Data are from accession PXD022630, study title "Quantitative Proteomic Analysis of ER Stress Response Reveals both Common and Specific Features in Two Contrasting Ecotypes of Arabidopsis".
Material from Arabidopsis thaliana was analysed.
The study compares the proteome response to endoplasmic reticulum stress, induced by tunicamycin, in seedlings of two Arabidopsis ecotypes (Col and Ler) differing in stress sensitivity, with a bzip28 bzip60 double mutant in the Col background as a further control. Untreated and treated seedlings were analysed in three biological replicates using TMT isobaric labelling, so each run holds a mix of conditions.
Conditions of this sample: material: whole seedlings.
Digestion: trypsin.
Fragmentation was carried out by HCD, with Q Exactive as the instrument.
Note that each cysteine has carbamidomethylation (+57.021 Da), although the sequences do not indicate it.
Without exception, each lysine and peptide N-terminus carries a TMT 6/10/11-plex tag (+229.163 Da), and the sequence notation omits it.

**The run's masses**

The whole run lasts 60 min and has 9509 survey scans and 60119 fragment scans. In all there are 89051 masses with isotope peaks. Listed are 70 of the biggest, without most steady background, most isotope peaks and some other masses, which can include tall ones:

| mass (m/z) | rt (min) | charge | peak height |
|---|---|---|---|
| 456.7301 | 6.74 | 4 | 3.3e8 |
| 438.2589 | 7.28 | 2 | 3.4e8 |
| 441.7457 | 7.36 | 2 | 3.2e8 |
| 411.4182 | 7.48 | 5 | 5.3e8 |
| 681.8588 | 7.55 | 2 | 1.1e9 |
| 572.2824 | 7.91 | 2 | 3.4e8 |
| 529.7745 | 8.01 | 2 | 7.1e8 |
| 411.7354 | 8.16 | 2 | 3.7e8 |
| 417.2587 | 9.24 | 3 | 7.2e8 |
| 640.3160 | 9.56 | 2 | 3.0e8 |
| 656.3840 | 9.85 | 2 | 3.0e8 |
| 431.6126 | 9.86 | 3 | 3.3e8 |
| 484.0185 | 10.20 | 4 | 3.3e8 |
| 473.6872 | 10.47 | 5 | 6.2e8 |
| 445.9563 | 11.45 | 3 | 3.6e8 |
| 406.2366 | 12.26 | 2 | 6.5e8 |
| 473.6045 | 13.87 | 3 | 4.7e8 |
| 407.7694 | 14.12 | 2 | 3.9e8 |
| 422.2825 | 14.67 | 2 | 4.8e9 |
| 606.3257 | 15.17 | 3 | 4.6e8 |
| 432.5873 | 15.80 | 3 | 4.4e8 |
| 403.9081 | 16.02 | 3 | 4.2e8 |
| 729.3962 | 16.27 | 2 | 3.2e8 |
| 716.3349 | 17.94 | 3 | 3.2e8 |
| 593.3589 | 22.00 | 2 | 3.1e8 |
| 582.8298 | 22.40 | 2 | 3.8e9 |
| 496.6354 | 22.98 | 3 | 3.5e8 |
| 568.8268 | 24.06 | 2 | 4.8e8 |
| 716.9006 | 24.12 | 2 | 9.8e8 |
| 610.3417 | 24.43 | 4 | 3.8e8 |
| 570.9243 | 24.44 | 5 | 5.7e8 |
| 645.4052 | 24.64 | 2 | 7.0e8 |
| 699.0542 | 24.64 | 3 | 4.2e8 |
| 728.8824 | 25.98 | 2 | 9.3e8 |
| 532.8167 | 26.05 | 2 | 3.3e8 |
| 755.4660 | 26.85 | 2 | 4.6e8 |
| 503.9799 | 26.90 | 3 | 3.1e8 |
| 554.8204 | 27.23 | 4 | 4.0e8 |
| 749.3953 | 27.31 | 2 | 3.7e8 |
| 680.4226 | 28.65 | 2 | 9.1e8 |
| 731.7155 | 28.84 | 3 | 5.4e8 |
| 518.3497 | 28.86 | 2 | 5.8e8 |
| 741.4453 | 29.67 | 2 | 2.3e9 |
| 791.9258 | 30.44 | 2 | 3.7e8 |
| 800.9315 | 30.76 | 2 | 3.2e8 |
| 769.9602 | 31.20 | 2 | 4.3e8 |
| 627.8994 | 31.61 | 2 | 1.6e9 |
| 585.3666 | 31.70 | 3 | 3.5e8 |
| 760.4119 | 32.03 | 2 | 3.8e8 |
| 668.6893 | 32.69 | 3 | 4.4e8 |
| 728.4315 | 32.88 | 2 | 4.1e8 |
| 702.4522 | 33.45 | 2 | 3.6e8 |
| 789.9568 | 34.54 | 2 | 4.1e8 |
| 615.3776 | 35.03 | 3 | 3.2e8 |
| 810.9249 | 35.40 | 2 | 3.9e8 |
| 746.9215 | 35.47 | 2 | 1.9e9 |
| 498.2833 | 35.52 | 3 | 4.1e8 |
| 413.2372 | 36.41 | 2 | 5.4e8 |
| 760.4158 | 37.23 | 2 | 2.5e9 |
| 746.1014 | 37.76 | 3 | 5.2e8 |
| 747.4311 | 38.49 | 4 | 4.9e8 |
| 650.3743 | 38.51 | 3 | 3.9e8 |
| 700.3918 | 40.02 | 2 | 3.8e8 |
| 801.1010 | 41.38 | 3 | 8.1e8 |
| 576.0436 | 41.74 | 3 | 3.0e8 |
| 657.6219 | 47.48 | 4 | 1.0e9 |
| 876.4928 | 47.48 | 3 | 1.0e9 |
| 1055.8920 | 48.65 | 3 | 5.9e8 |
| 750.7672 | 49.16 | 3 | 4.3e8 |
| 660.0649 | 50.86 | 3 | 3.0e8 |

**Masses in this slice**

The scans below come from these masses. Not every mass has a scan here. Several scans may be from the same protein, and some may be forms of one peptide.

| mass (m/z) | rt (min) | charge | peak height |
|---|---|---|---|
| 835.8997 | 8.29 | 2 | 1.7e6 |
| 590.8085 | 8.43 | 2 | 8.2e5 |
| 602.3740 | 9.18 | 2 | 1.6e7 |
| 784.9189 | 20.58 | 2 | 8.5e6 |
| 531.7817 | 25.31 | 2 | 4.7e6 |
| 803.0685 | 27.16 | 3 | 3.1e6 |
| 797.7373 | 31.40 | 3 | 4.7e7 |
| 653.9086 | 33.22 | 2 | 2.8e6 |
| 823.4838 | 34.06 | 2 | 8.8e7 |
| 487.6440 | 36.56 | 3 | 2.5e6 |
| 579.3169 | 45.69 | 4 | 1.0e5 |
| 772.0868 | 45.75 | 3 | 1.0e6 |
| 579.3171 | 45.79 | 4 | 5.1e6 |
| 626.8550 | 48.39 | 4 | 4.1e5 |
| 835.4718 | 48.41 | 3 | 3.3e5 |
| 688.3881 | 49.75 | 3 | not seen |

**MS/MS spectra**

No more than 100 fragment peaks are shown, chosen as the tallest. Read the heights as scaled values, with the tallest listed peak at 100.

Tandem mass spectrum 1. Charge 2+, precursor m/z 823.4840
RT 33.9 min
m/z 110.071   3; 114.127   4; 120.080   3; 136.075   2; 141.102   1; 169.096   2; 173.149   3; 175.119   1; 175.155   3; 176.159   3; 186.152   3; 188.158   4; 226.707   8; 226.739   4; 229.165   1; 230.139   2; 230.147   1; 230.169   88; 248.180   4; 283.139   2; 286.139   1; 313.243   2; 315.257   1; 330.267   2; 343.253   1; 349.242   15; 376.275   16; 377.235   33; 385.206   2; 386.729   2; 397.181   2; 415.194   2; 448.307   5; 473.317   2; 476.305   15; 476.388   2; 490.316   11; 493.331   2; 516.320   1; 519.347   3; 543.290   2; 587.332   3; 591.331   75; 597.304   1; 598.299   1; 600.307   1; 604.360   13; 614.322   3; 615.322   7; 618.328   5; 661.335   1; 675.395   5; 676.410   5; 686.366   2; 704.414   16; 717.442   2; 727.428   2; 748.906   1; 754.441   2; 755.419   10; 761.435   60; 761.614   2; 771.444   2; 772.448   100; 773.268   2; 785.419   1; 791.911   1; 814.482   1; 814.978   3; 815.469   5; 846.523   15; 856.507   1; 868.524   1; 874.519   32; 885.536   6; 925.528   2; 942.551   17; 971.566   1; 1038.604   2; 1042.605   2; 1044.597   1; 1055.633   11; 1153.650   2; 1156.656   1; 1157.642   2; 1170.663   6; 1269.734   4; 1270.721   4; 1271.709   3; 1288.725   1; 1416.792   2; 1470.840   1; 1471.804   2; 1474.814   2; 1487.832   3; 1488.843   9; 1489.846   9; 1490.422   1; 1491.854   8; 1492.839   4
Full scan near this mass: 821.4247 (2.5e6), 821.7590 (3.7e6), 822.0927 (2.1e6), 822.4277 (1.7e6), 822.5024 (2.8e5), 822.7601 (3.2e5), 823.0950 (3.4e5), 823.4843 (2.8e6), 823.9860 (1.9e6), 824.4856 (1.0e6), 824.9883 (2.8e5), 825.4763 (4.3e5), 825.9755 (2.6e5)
Assignment: FVDIGIPANNK
Conf.: confident, 99%
Protein: Small ribosomal subunit protein uS2z (RPSaA, Q08682) (or a close relative)
Fragment assignments: imm F (120.080); int(PA-CO) (141.102); int(PA) (169.096); tag ion (230.169); int(PAN) (283.139); int(DIG) (286.139); a1 (349.242); y1 (376.275); b1 (377.235); int(VDIG) (385.206); y5++ (386.729); int(PANN) (397.181); a2 (448.307); b2 (476.305); y2 (490.316); y3-NH3 (587.332); b3 (591.331); y3 (604.360); y4 (675.395); a4 (676.410); b4 (704.414); y5-NH3 (755.419); b5 (761.435); y5 (772.448); precursor-H2O++ (814.482); precursor-NH3++ (814.978); precursor-NH3++ iso1 (815.469); a6 (846.523); b6-H2O (856.507); b6 (874.519); y6 (885.536); y7-NH3 (925.528); y7 (942.551); b7 (971.566); y8-NH3 (1038.604); b8 (1042.605); y8 (1055.633); y9-NH3 (1153.650); b9 (1156.656); b9 iso1 (1157.642); y9 (1170.663); y10 (1269.734); y10 iso1 (1270.721); y10 iso2 (1271.709)

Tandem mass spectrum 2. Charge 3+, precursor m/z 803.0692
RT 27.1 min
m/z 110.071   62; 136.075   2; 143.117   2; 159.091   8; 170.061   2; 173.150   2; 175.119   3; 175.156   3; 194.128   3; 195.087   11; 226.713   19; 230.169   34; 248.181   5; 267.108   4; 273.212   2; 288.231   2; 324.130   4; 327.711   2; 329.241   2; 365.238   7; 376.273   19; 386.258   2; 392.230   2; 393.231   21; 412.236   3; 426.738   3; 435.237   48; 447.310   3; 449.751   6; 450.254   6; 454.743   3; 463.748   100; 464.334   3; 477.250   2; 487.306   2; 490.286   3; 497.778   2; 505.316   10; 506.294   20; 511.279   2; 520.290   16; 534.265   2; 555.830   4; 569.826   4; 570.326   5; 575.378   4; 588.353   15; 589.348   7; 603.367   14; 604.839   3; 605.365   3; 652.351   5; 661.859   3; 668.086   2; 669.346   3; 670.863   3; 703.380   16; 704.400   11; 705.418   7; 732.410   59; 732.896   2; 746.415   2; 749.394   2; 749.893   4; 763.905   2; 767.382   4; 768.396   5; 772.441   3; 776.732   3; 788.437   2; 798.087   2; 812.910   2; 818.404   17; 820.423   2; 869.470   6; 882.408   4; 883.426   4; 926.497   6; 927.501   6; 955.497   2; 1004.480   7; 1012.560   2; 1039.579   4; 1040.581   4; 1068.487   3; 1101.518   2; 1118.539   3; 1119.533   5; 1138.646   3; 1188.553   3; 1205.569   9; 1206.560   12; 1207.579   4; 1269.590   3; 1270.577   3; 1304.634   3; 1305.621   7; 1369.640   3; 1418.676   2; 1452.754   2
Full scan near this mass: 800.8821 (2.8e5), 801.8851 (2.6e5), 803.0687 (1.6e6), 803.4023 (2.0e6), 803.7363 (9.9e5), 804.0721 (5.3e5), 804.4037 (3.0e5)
Assignment: YPIEHGIVSNWDDM[Oxidation]EK
Conf.: confident, 99%
Protein: Actin-7 (ACT7, P53492) (or a close relative)
Fragment assignments: imm H (110.071); imm Y (136.075); imm W (159.091); int(HG) (195.087); tag ion (230.169); int(EH) (267.108); int(EHG) (324.130); a1 (365.238); y1 (376.273); b1 (393.231); b5++ (435.237); b6-H2O++ (454.743); b6++ (463.748); int(PIEH) (477.250); y2-H2O (487.306); b2 (490.286); y2 (505.316); b7-H2O++ (511.279); b7++ (520.290); int(PIEHG) (534.265); b8++ (569.826); b8++ iso1 (570.326); a3 (575.378); y3-CH4SO (588.353); y3-CH4SO iso1 (589.348); b3 (603.367); y3 (652.351); b10-NH3++ (661.859); y4-CH4SO (703.380); b4 (732.410); y4 (767.382); y5-CH4SO (818.404); b5 (869.470); y5 (882.408); y5 iso1 (883.426); b6 (926.497); b6 iso1 (927.501); y6-CH4SO (1004.480); b7 (1039.579); b7 iso1 (1040.581); y6 (1068.487); y7-CH4SO (1118.539); b8 (1138.646); y8-CH4SO (1205.569); y8-CH4SO iso1 (1206.560); y8-CH4SO iso2 (1207.579); y9-CH4SO (1304.634)

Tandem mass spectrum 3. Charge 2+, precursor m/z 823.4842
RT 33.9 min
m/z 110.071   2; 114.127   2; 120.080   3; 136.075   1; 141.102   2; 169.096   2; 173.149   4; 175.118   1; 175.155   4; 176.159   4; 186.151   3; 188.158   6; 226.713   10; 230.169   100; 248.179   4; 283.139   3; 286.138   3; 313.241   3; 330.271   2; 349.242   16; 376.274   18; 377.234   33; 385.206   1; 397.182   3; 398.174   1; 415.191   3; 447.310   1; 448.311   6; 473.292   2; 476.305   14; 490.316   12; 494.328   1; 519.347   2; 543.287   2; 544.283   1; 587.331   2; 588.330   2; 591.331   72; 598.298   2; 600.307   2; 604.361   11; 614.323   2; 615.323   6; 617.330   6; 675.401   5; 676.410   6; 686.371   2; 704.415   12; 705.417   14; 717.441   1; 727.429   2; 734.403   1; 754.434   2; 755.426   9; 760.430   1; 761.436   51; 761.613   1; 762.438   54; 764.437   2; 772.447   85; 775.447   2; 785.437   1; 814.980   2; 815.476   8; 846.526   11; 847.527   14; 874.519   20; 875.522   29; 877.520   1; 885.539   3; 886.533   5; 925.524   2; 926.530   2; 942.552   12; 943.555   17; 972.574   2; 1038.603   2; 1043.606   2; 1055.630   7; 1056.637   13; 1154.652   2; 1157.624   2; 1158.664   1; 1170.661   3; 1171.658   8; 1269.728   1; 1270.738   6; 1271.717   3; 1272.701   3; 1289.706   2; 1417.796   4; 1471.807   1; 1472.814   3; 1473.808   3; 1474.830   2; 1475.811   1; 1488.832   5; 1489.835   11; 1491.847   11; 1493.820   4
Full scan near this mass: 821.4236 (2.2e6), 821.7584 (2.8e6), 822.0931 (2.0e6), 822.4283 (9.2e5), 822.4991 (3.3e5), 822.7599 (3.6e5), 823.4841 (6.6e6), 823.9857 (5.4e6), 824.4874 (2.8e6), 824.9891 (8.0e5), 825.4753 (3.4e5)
Same precursor as scan 1 and at about the same time. The peaks in common include that scan's y3, y4, y5, y6, y7, y8, y9 and y10.
Assignment: FVDIGIPANNK
Conf.: confident, 99%
Protein: Small ribosomal subunit protein uS2z (RPSaA, Q08682) (or a close relative)
Fragment assignments: imm F (120.080); int(PA-CO) (141.102); int(PA) (169.096); tag ion (230.169); int(PAN) (283.139); int(DIG) (286.138); a1 (349.242); y1 (376.274); b1 (377.234); int(VDIG) (385.206); int(PANN) (397.182); a2 (448.311); y2-NH3 (473.292); b2 (476.305); y2 (490.316); y3-NH3 (587.331); b3 (591.331); y3 (604.361); y4 (675.401); a4 (676.410); b4 (704.415); y5-NH3 (755.426); b5 (761.436); y5 (772.447); a6 (846.526); b6 (874.519); y6 (885.539); y7-NH3 (925.524); y7-NH3 iso1 (926.530); y7 (942.552); y8-NH3 (1038.603); y8 (1055.630); y9 (1170.661); y10 (1269.728)

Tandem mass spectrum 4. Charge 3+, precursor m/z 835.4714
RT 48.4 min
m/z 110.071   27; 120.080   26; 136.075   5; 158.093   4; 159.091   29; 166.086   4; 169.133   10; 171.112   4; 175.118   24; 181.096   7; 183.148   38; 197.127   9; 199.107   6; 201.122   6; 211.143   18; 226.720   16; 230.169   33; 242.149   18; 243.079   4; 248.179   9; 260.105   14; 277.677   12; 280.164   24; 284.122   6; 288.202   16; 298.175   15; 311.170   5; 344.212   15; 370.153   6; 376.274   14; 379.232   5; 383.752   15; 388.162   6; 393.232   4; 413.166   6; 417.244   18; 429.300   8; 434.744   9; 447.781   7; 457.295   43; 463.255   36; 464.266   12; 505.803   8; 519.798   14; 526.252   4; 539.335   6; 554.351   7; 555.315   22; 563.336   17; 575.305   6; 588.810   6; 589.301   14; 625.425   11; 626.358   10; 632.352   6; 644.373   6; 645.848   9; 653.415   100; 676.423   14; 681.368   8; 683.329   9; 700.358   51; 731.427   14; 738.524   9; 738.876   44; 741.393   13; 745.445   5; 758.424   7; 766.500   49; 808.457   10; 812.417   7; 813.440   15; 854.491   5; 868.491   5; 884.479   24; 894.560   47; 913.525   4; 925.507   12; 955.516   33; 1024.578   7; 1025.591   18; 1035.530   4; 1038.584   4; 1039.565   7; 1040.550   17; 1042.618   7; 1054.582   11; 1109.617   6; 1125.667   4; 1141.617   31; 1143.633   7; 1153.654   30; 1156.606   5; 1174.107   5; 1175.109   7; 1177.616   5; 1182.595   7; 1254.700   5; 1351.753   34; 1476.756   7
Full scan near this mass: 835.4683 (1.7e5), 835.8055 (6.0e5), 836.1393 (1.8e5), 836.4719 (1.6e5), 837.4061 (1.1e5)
Assignment: NLPVIQMQPISVAAIPADELR
Conf.: confident, 99%
Protein: Receptor-like cytoplasmic kinase 1 (CARK1, Q9LUT0)
Fragment assignments: y1-NH3 (158.093); int(PV-CO) (169.133); int(VA) (171.112); y1 (175.118); int(LP-CO) (183.148); int(PV) (197.127); int(IS) (201.122); int(LP) (211.143); tag ion (230.169); int(IQ) (242.149); int(QM) (260.105); int(PIS-H2O) (280.164); int(PAD) (284.122); y2 (288.202); int(PIS) (298.175); b1 (344.212); int(QMQ) (388.162); int(PADE) (413.166); y3 (417.244); a2 (429.300); b2 (457.295); int(PADEL) (526.252); b3 (554.351); a4 (625.425); b4 (653.415); y6-NH3 (683.329); y6 (700.358); b5 (766.500); y7 (813.440); y8 (884.479); b6 (894.560); y9 (955.516); b7 (1025.591); y10 (1054.582); a8 (1125.667); y11 (1141.617); b8 (1153.654); y12 (1254.700); y13 (1351.753)

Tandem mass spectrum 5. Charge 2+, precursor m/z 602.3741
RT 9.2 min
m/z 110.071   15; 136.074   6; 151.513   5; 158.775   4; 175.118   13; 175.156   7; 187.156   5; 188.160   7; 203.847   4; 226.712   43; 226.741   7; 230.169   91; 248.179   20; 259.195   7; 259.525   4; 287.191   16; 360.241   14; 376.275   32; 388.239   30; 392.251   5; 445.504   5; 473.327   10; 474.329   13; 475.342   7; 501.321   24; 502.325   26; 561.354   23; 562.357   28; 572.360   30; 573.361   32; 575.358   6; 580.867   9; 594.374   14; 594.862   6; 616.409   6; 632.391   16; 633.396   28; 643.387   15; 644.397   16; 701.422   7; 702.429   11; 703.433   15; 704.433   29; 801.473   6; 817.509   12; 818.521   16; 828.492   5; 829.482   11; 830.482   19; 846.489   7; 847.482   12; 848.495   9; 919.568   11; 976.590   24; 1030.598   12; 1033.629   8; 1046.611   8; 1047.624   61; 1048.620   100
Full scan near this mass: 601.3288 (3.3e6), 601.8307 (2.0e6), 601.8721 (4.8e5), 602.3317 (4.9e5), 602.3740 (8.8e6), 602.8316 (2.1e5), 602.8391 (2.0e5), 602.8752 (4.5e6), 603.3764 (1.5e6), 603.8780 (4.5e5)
Assignment: GTIAAGQK
Conf.: confident, 99%
Protein: Small ribosomal subunit protein uS2z (RPSaA, Q08682)
Fragment assignments: tag ion (230.169); a1 (259.195); b1 (287.191); a2 (360.241); y1 (376.275); b2 (388.239); a3 (473.327); b3 (501.321); y3 (561.354); b4 (572.360); y4 (632.391); y5 (703.433)

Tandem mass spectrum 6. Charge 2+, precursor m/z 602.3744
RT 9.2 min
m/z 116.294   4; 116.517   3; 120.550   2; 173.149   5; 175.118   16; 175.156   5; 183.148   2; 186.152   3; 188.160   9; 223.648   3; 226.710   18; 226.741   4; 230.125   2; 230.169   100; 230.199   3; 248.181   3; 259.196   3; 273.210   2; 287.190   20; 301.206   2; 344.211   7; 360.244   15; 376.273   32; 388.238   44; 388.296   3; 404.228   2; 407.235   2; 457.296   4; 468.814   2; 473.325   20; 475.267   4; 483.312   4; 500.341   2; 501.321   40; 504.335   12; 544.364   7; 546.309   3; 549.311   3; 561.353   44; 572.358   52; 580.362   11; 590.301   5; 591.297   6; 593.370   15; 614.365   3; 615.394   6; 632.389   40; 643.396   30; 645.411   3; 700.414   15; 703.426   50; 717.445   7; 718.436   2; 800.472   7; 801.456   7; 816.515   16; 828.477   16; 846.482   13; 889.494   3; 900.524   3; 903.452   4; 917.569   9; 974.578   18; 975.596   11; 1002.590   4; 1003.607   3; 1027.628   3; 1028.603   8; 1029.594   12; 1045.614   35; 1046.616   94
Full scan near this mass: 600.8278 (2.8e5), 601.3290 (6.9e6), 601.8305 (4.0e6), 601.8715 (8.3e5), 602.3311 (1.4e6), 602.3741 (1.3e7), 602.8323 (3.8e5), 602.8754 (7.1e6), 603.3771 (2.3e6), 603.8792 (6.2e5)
Same precursor as scan 5 and at about the same time. Shared peaks include that scan's b1, b2, b3, b4, y1, y3, y4 and y5.
Assignment: GTIAAGQK
Conf.: confident, 99%
Protein: Small ribosomal subunit protein uS2z (RPSaA, Q08682)
Fragment assignments: tag ion (230.169); a1 (259.196); b1 (287.190); a2 (360.244); y1 (376.273); b2 (388.238); a3 (473.325); b3-H2O (483.312); b3 (501.321); y2 (504.335); a4 (544.364); y3 (561.353); b4 (572.358); precursor-H2O++ (593.370); a5 (615.394); y4 (632.389); b5 (643.396); b6 (700.414); y5 (703.426); a7 (800.472); y6 (816.515); b7 (828.477); y7-NH3 (900.524)

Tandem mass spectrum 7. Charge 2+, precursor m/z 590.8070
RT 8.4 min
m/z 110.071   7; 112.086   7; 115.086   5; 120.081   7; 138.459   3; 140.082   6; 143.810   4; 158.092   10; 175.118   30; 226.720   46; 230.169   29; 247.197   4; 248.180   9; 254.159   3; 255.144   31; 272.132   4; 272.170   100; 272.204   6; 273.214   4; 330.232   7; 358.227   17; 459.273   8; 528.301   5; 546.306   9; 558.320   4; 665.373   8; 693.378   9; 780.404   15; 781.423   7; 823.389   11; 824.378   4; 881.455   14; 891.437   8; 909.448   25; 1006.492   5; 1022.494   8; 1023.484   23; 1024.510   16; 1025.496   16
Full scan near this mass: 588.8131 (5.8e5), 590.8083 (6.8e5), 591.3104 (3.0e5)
Assignment: QTSFSEPR
Conf.: confident, 99%
Protein: Small ribosomal subunit protein uS2z (RPSaA, Q08682) (or a close relative)
Fragment assignments: imm R-NH3 (112.086); imm F (120.081); y1-NH3 (158.092); y1 (175.118); tag ion (230.169); y2-H2O (254.159); y2-NH3 (255.144); y2 (272.170); a1 (330.232); b1 (358.227); b2 (459.273); b3 (546.306); a4 (665.373); b4 (693.378); b5 (780.404); y7 (823.389); a6 (881.455); b6-H2O (891.437); b6 (909.448); b7 (1006.492)

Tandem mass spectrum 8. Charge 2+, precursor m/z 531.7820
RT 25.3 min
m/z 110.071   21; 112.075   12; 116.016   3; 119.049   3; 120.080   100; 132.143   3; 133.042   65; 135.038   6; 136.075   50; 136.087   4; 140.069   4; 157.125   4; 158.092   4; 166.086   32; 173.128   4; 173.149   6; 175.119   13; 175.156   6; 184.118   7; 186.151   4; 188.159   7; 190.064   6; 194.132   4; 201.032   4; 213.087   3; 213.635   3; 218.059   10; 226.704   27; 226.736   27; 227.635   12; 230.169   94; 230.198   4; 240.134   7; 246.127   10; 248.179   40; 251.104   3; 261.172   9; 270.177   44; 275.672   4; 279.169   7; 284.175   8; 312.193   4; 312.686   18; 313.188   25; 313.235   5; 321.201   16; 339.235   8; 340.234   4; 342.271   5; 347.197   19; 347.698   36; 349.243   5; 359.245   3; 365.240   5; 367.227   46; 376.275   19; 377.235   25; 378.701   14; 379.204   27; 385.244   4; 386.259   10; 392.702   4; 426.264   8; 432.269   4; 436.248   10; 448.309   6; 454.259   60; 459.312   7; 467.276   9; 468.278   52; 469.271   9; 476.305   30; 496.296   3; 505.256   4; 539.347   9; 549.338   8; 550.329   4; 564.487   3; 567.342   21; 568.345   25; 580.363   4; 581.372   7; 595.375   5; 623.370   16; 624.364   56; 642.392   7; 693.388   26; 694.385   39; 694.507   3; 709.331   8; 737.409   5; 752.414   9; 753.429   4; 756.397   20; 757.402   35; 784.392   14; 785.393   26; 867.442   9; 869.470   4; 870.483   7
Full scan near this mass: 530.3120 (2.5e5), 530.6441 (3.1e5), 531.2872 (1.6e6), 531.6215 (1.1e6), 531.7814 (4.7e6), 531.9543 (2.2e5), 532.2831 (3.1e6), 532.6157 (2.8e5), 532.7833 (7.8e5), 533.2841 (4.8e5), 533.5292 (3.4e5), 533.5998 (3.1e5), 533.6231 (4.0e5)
Assignment: HSIGCLF
Conf.: confident, 99%
Protein: Small ribosomal subunit protein uS2z (RPSaA, Q08682) (or a close relative)
Fragment assignments: imm H (110.071); imm F (120.080); imm C(cam) (133.042); y1 (166.086); tag ion (230.169); y2 (279.169); b4++ (312.686); a1 (339.235); b1 (367.227); b5++ (392.702); a2 (426.264); b2-H2O (436.248); b2 (454.259); a3 (539.347); b3-H2O (549.338); b3 (567.342); b4 (624.364); a5 (756.397); b5 (784.392)

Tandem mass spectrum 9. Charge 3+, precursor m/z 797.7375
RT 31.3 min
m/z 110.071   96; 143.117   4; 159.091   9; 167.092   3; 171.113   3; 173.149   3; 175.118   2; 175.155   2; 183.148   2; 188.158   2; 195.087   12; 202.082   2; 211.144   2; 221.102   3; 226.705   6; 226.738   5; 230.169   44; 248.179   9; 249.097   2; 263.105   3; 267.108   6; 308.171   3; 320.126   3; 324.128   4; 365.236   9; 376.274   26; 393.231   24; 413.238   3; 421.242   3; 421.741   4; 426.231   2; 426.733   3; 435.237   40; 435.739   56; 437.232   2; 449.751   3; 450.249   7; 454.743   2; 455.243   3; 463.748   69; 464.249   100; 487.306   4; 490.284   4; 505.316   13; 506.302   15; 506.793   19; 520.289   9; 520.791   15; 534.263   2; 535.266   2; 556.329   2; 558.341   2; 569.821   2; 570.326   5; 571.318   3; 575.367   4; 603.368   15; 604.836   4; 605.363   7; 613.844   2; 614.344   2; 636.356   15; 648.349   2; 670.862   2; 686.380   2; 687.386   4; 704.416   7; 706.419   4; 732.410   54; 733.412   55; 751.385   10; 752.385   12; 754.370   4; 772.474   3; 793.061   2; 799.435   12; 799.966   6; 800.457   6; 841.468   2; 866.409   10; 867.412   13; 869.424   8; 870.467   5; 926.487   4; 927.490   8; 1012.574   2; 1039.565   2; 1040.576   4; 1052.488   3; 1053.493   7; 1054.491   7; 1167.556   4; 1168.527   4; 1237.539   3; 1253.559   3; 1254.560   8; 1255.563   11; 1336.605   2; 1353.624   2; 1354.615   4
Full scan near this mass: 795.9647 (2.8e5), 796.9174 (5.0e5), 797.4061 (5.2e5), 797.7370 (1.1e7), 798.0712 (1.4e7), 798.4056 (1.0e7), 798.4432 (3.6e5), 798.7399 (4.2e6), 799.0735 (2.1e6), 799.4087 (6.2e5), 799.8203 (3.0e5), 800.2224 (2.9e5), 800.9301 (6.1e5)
Against scan 2, this peptide measures about 16.00 Da lighter. The peaks in common include that scan's b5++, b6, b6++, b7, b7++, b8++, y1 and y2. Shifted by that mass: scan 2's y3 to 636.356, y4 to 751.385, y5 to 866.409, y6 to 1052.488.
Assignment: YPIEHGIVSNWDDMEK
Conf.: confident, 99%
Protein: Actin-7 (ACT7, P53492) (or a close relative)
Fragment assignments: imm H (110.071); int(GI-CO) (143.117); imm W (159.091); int(HG-CO) (167.092); int(GI) (171.113); int(PI-CO) (183.148); int(HG) (195.087); int(SN) (202.082); int(PI) (211.144); tag ion (230.169); int(EH-H2O) (249.097); int(EH) (267.108); int(HGI) (308.171); int(EHG) (324.128); a1 (365.236); y1 (376.274); b1 (393.231); b5-H2O++ (426.231); b5++ (435.237); b6-H2O++ (454.743); b6++ (463.748); y2-H2O (487.306); b2 (490.284); y2 (505.316); b7++ (520.289); int(PIEHG) (534.263); b8++ (569.821); a3 (575.367); b3 (603.368); y3 (636.356); a4 (704.416); b4 (732.410); y4 (751.385); y5 (866.409); b13-H2O++ (869.424); b6 (926.487); b7 (1039.565); y6 (1052.488); y8 (1253.559)

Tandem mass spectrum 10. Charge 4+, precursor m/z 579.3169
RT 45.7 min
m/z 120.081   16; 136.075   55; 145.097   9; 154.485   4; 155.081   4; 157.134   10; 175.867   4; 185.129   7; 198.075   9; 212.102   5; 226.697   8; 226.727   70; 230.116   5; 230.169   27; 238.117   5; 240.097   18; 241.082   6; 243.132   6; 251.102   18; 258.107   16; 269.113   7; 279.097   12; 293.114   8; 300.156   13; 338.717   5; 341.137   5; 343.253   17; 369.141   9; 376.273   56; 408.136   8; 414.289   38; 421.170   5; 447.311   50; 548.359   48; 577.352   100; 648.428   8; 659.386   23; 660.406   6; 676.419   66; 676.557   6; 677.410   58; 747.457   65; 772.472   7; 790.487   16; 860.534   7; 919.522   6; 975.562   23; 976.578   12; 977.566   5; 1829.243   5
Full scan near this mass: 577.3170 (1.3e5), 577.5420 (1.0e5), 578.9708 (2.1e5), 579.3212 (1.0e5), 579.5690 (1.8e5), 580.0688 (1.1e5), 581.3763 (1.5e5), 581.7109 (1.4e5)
Assignment: LAYVALDYEQELETAK
Conf.: confident, 99%
Protein: Actin-7 (ACT7, P53492)
Fragment assignments: imm Y (136.075); int(AL-CO) (157.134); int(AL) (185.129); int(EQ-CO) (230.116); tag ion (230.169); int(EQ-H2O) (240.097); int(EL) (243.132); int(DY-CO) (251.102); int(EQ) (258.107); int(DY) (279.097); int(YE) (293.114); int(ALD) (300.156); b1 (343.253); y1 (376.273); int(DYE) (408.136); b2 (414.289); int(YEQ) (421.170); y2 (447.311); y3 (548.359); b3 (577.352); a4 (648.428); y4-H2O (659.386); b4 (676.419); b5 (747.457); y5-H2O (772.472); y5 (790.487); b6 (860.534); y6 (919.522); b7 (975.562); b7 iso1 (976.578); b7 iso2 (977.566)

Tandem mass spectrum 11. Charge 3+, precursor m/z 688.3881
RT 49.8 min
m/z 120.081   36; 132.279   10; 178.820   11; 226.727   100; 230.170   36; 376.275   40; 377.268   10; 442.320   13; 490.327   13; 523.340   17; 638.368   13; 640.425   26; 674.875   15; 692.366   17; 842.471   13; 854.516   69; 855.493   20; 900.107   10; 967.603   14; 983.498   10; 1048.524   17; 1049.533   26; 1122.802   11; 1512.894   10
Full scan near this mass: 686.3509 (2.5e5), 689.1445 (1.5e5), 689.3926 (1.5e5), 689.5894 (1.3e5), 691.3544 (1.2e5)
Assignment: VTPLVDILQGCDFK
Conf.: probable, 95%
Protein: Smr domain-containing protein (AN1_LOCUS5513, A0A654EMT5)
Fragment assignments: imm F (120.081); tag ion (230.170); y1 (376.275); y2 (523.340); y3 (638.368); b4 (640.425); b6 (854.516); b7 (967.603); y6 (983.498)

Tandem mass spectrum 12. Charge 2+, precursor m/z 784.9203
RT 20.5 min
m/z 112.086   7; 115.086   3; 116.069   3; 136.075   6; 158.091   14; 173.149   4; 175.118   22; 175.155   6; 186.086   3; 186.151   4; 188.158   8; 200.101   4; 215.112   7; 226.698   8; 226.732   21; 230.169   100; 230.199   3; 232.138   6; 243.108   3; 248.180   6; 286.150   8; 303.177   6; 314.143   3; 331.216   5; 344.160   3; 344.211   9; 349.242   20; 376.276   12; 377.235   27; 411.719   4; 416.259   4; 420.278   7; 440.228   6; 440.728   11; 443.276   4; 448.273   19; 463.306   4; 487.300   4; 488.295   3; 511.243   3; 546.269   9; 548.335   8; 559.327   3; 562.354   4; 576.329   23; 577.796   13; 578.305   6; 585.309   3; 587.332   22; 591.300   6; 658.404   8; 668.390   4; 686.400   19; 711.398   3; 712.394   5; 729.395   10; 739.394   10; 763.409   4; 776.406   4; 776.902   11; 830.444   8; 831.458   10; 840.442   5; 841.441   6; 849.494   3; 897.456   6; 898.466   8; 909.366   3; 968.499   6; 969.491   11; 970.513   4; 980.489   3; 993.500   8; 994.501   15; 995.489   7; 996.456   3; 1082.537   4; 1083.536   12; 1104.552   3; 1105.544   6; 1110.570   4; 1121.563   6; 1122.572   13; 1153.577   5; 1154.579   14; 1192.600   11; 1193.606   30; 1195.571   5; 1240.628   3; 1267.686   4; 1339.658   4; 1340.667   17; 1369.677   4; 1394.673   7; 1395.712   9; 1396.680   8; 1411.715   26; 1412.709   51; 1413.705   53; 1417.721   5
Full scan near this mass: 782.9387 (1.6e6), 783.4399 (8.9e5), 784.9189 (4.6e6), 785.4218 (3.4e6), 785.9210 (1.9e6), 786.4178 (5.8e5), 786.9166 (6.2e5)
Assignment: FAQYTGANAIAGR
Conf.: confident, 99%
Protein: Small ribosomal subunit protein uS2z (RPSaA, Q08682)
Fragment assignments: imm R-NH3 (112.086); imm Y (136.075); y1-NH3 (158.091); y1 (175.118); y2-NH3 (215.112); tag ion (230.169); y2 (232.138); int(GAN) (243.108); y3-NH3 (286.150); y3 (303.177); int(GANA) (314.143); int(TGAN) (344.160); a1 (349.242); b1 (377.235); y4 (416.259); a2 (420.278); b2 (448.273); y5 (487.300); a3 (548.335); b3 (576.329); a4 (711.398); y8 (729.395); b4 (739.394); precursor-NH3++ (776.406); y9 (830.444); b5 (840.442); b5 iso1 (841.441); b6 (897.456); b7 (968.499); y10 (993.500); b8 (1082.537); y11 (1121.563); b9 (1153.577); y12 (1192.600)

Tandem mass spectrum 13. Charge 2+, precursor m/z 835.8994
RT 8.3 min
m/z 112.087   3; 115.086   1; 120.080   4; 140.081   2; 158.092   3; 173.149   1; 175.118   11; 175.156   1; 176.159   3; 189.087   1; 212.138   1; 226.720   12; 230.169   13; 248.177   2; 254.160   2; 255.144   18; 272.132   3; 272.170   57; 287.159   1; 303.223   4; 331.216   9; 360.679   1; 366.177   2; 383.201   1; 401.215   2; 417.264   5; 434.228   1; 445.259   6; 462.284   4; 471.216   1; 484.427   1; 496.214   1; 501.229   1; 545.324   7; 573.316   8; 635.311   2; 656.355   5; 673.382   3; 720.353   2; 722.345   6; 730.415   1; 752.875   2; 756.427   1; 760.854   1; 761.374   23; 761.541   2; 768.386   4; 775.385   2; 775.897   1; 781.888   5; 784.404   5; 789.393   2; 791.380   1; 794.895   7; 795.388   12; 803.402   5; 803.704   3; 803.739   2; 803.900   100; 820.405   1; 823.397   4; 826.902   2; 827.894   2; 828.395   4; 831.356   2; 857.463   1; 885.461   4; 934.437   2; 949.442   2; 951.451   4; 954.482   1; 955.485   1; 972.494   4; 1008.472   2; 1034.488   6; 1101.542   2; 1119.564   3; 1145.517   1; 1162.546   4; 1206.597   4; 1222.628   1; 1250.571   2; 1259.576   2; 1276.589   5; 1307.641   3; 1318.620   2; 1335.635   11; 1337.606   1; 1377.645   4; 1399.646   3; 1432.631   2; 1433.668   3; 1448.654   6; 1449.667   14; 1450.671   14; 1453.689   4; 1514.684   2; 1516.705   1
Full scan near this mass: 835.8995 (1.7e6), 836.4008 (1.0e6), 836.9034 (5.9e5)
Against scan 7, this peptide measures about 490.18 Da heavier. Shared peaks include that scan's y1, y2 and y7. Moved by the same mass: that scan's b2 to 949.442 (b6 here), b6 to 1399.646 (b10 here).
Assignment: TNQM[Oxidation]QTSFSEPR
Conf.: confident, 99%
Protein: Small ribosomal subunit protein uS2z (RPSaA, Q08682) (or a close relative)
Fragment assignments: imm R-NH3 (112.087); imm F (120.080); y1-NH3 (158.092); y1 (175.118); tag ion (230.169); y2-H2O (254.160); y2-NH3 (255.144); y2 (272.170); a1 (303.223); b1 (331.216); y3-H2O (383.201); y3 (401.215); a2 (417.264); b2 (445.259); y4-NH3 (471.216); a3 (545.324); b3 (573.316); y5 (635.311); b4-CH4SO (656.355); b4 (720.353); y6 (722.345); b5-CH4SO (784.404); precursor-CH4SO++ (803.900); y7 (823.397); precursor-H2O++ (826.902); b6-CH4SO (885.461); y8-NH3 (934.437); b6 (949.442); y8 (951.451); b7-CH4SO (972.494); y9-CH4SO (1034.488); b8-CH4SO (1119.564); y10-CH4SO (1162.546); b9-CH4SO (1206.597); y11-CH4SO (1276.589); b10-CH4SO (1335.635); b10 (1399.646)

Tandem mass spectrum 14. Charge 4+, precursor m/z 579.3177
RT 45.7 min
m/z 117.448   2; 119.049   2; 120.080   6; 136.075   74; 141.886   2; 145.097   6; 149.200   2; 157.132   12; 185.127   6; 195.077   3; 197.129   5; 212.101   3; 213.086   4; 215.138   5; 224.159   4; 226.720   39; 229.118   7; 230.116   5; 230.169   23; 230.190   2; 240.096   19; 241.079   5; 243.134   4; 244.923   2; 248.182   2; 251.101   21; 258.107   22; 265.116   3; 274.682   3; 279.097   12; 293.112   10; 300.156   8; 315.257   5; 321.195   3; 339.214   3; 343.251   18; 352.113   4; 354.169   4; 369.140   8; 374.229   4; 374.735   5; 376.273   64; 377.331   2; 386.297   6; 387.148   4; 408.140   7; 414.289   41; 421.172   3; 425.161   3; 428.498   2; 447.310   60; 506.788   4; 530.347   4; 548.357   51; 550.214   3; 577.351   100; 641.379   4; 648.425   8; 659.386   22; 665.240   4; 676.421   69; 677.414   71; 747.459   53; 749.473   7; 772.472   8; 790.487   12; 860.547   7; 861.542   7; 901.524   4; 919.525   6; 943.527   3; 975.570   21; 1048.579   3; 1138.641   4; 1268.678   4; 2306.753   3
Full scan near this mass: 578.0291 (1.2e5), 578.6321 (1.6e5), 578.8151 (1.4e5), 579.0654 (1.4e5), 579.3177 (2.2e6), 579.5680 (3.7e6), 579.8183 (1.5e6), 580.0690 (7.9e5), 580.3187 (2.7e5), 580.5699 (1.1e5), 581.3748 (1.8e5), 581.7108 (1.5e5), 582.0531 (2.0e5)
Same precursor as scan 10 and at about the same time. Shared peaks include scan 10's b5, b6, b7, y1, y2, y3, y5 and y6.
Assignment: LAYVALDYEQELETAK
Conf.: confident, 99%
Protein: Actin-7 (ACT7, P53492)
Fragment assignments: imm Y (136.075); int(AL-CO) (157.132); int(AL) (185.127); int(EL-CO) (215.138); y2++ (224.159); int(LD) (229.118); int(EQ-CO) (230.116); tag ion (230.169); int(EQ-H2O) (240.096); int(EL) (243.134); int(DY-CO) (251.101); int(EQ) (258.107); int(YE-CO) (265.116); y3++ (274.682); int(DY) (279.097); int(YE) (293.112); int(ALD) (300.156); a1 (315.257); b1 (343.251); int(EQE-H2O) (369.140); y1 (376.273); a2 (386.297); int(EQE) (387.148); int(DYE) (408.140); b2 (414.289); int(YEQ) (421.172); y2 (447.310); y3-H2O (530.347); y3 (548.357); int(YEQE) (550.214); b3 (577.351); a4 (648.425); y4-H2O (659.386); b4 (676.421); b5 (747.459); y5-H2O (772.472); y5 (790.487); b6 (860.547); b6 iso1 (861.542); y6-H2O (901.524); y6 (919.525); b7 (975.570); b8 (1138.641)

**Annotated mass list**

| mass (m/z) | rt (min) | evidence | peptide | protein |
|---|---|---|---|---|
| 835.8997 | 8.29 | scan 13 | TNQM[Oxidation]QTSFSEPR | RPSaA (or a close relative) |
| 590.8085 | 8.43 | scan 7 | QTSFSEPR | RPSaA (or a close relative) |
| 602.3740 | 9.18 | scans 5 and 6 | GTIAAGQK | RPSaA |
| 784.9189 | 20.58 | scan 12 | FAQYTGANAIAGR | RPSaA |
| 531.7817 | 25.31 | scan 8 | HSIGCLF | RPSaA (or a close relative) |
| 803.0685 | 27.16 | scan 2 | YPIEHGIVSNWDDM[Oxidation]EK | ACT7 (or a close relative) |
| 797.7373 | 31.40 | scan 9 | YPIEHGIVSNWDDMEK | ACT7 (or a close relative) |
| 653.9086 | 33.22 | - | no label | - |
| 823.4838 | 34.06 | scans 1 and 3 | FVDIGIPANNK | RPSaA (or a close relative) |
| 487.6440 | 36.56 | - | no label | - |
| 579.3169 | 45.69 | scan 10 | LAYVALDYEQELETAK | ACT7 |
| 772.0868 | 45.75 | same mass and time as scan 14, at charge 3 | LAYVALDYEQELETAK | ACT7 |
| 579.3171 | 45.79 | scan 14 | LAYVALDYEQELETAK | ACT7 |
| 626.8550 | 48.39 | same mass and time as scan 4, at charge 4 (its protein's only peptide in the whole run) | NLPVIQMQPISVAAIPADELR | CARK1 (rests on one peptide) |
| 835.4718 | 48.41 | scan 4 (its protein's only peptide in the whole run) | NLPVIQMQPISVAAIPADELR | CARK1 (rests on one peptide) |
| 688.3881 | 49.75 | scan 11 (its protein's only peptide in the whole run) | VTPLVDILQGCDFK | Smr domain-containing protein (A0A654EMT5) (rests on one peptide) |

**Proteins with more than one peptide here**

- Scans 1, 3, 5, 6, 7, 8, 12 and 13: 6 peptides of Small ribosomal subunit protein uS2z (RPSaA, Q08682). These scans cover residues 94-106, 113-124, 160-170, 173-179 and 191-198 of its 298 residues. 4 of the peptides could also come from a close relative.
- Scans 2, 9, 10 and 14: 2 peptides of Actin-7 (ACT7, P53492). These scans cover residues 71-86 and 218-233 of its 377 residues. 1 of the peptides could also come from a close relative.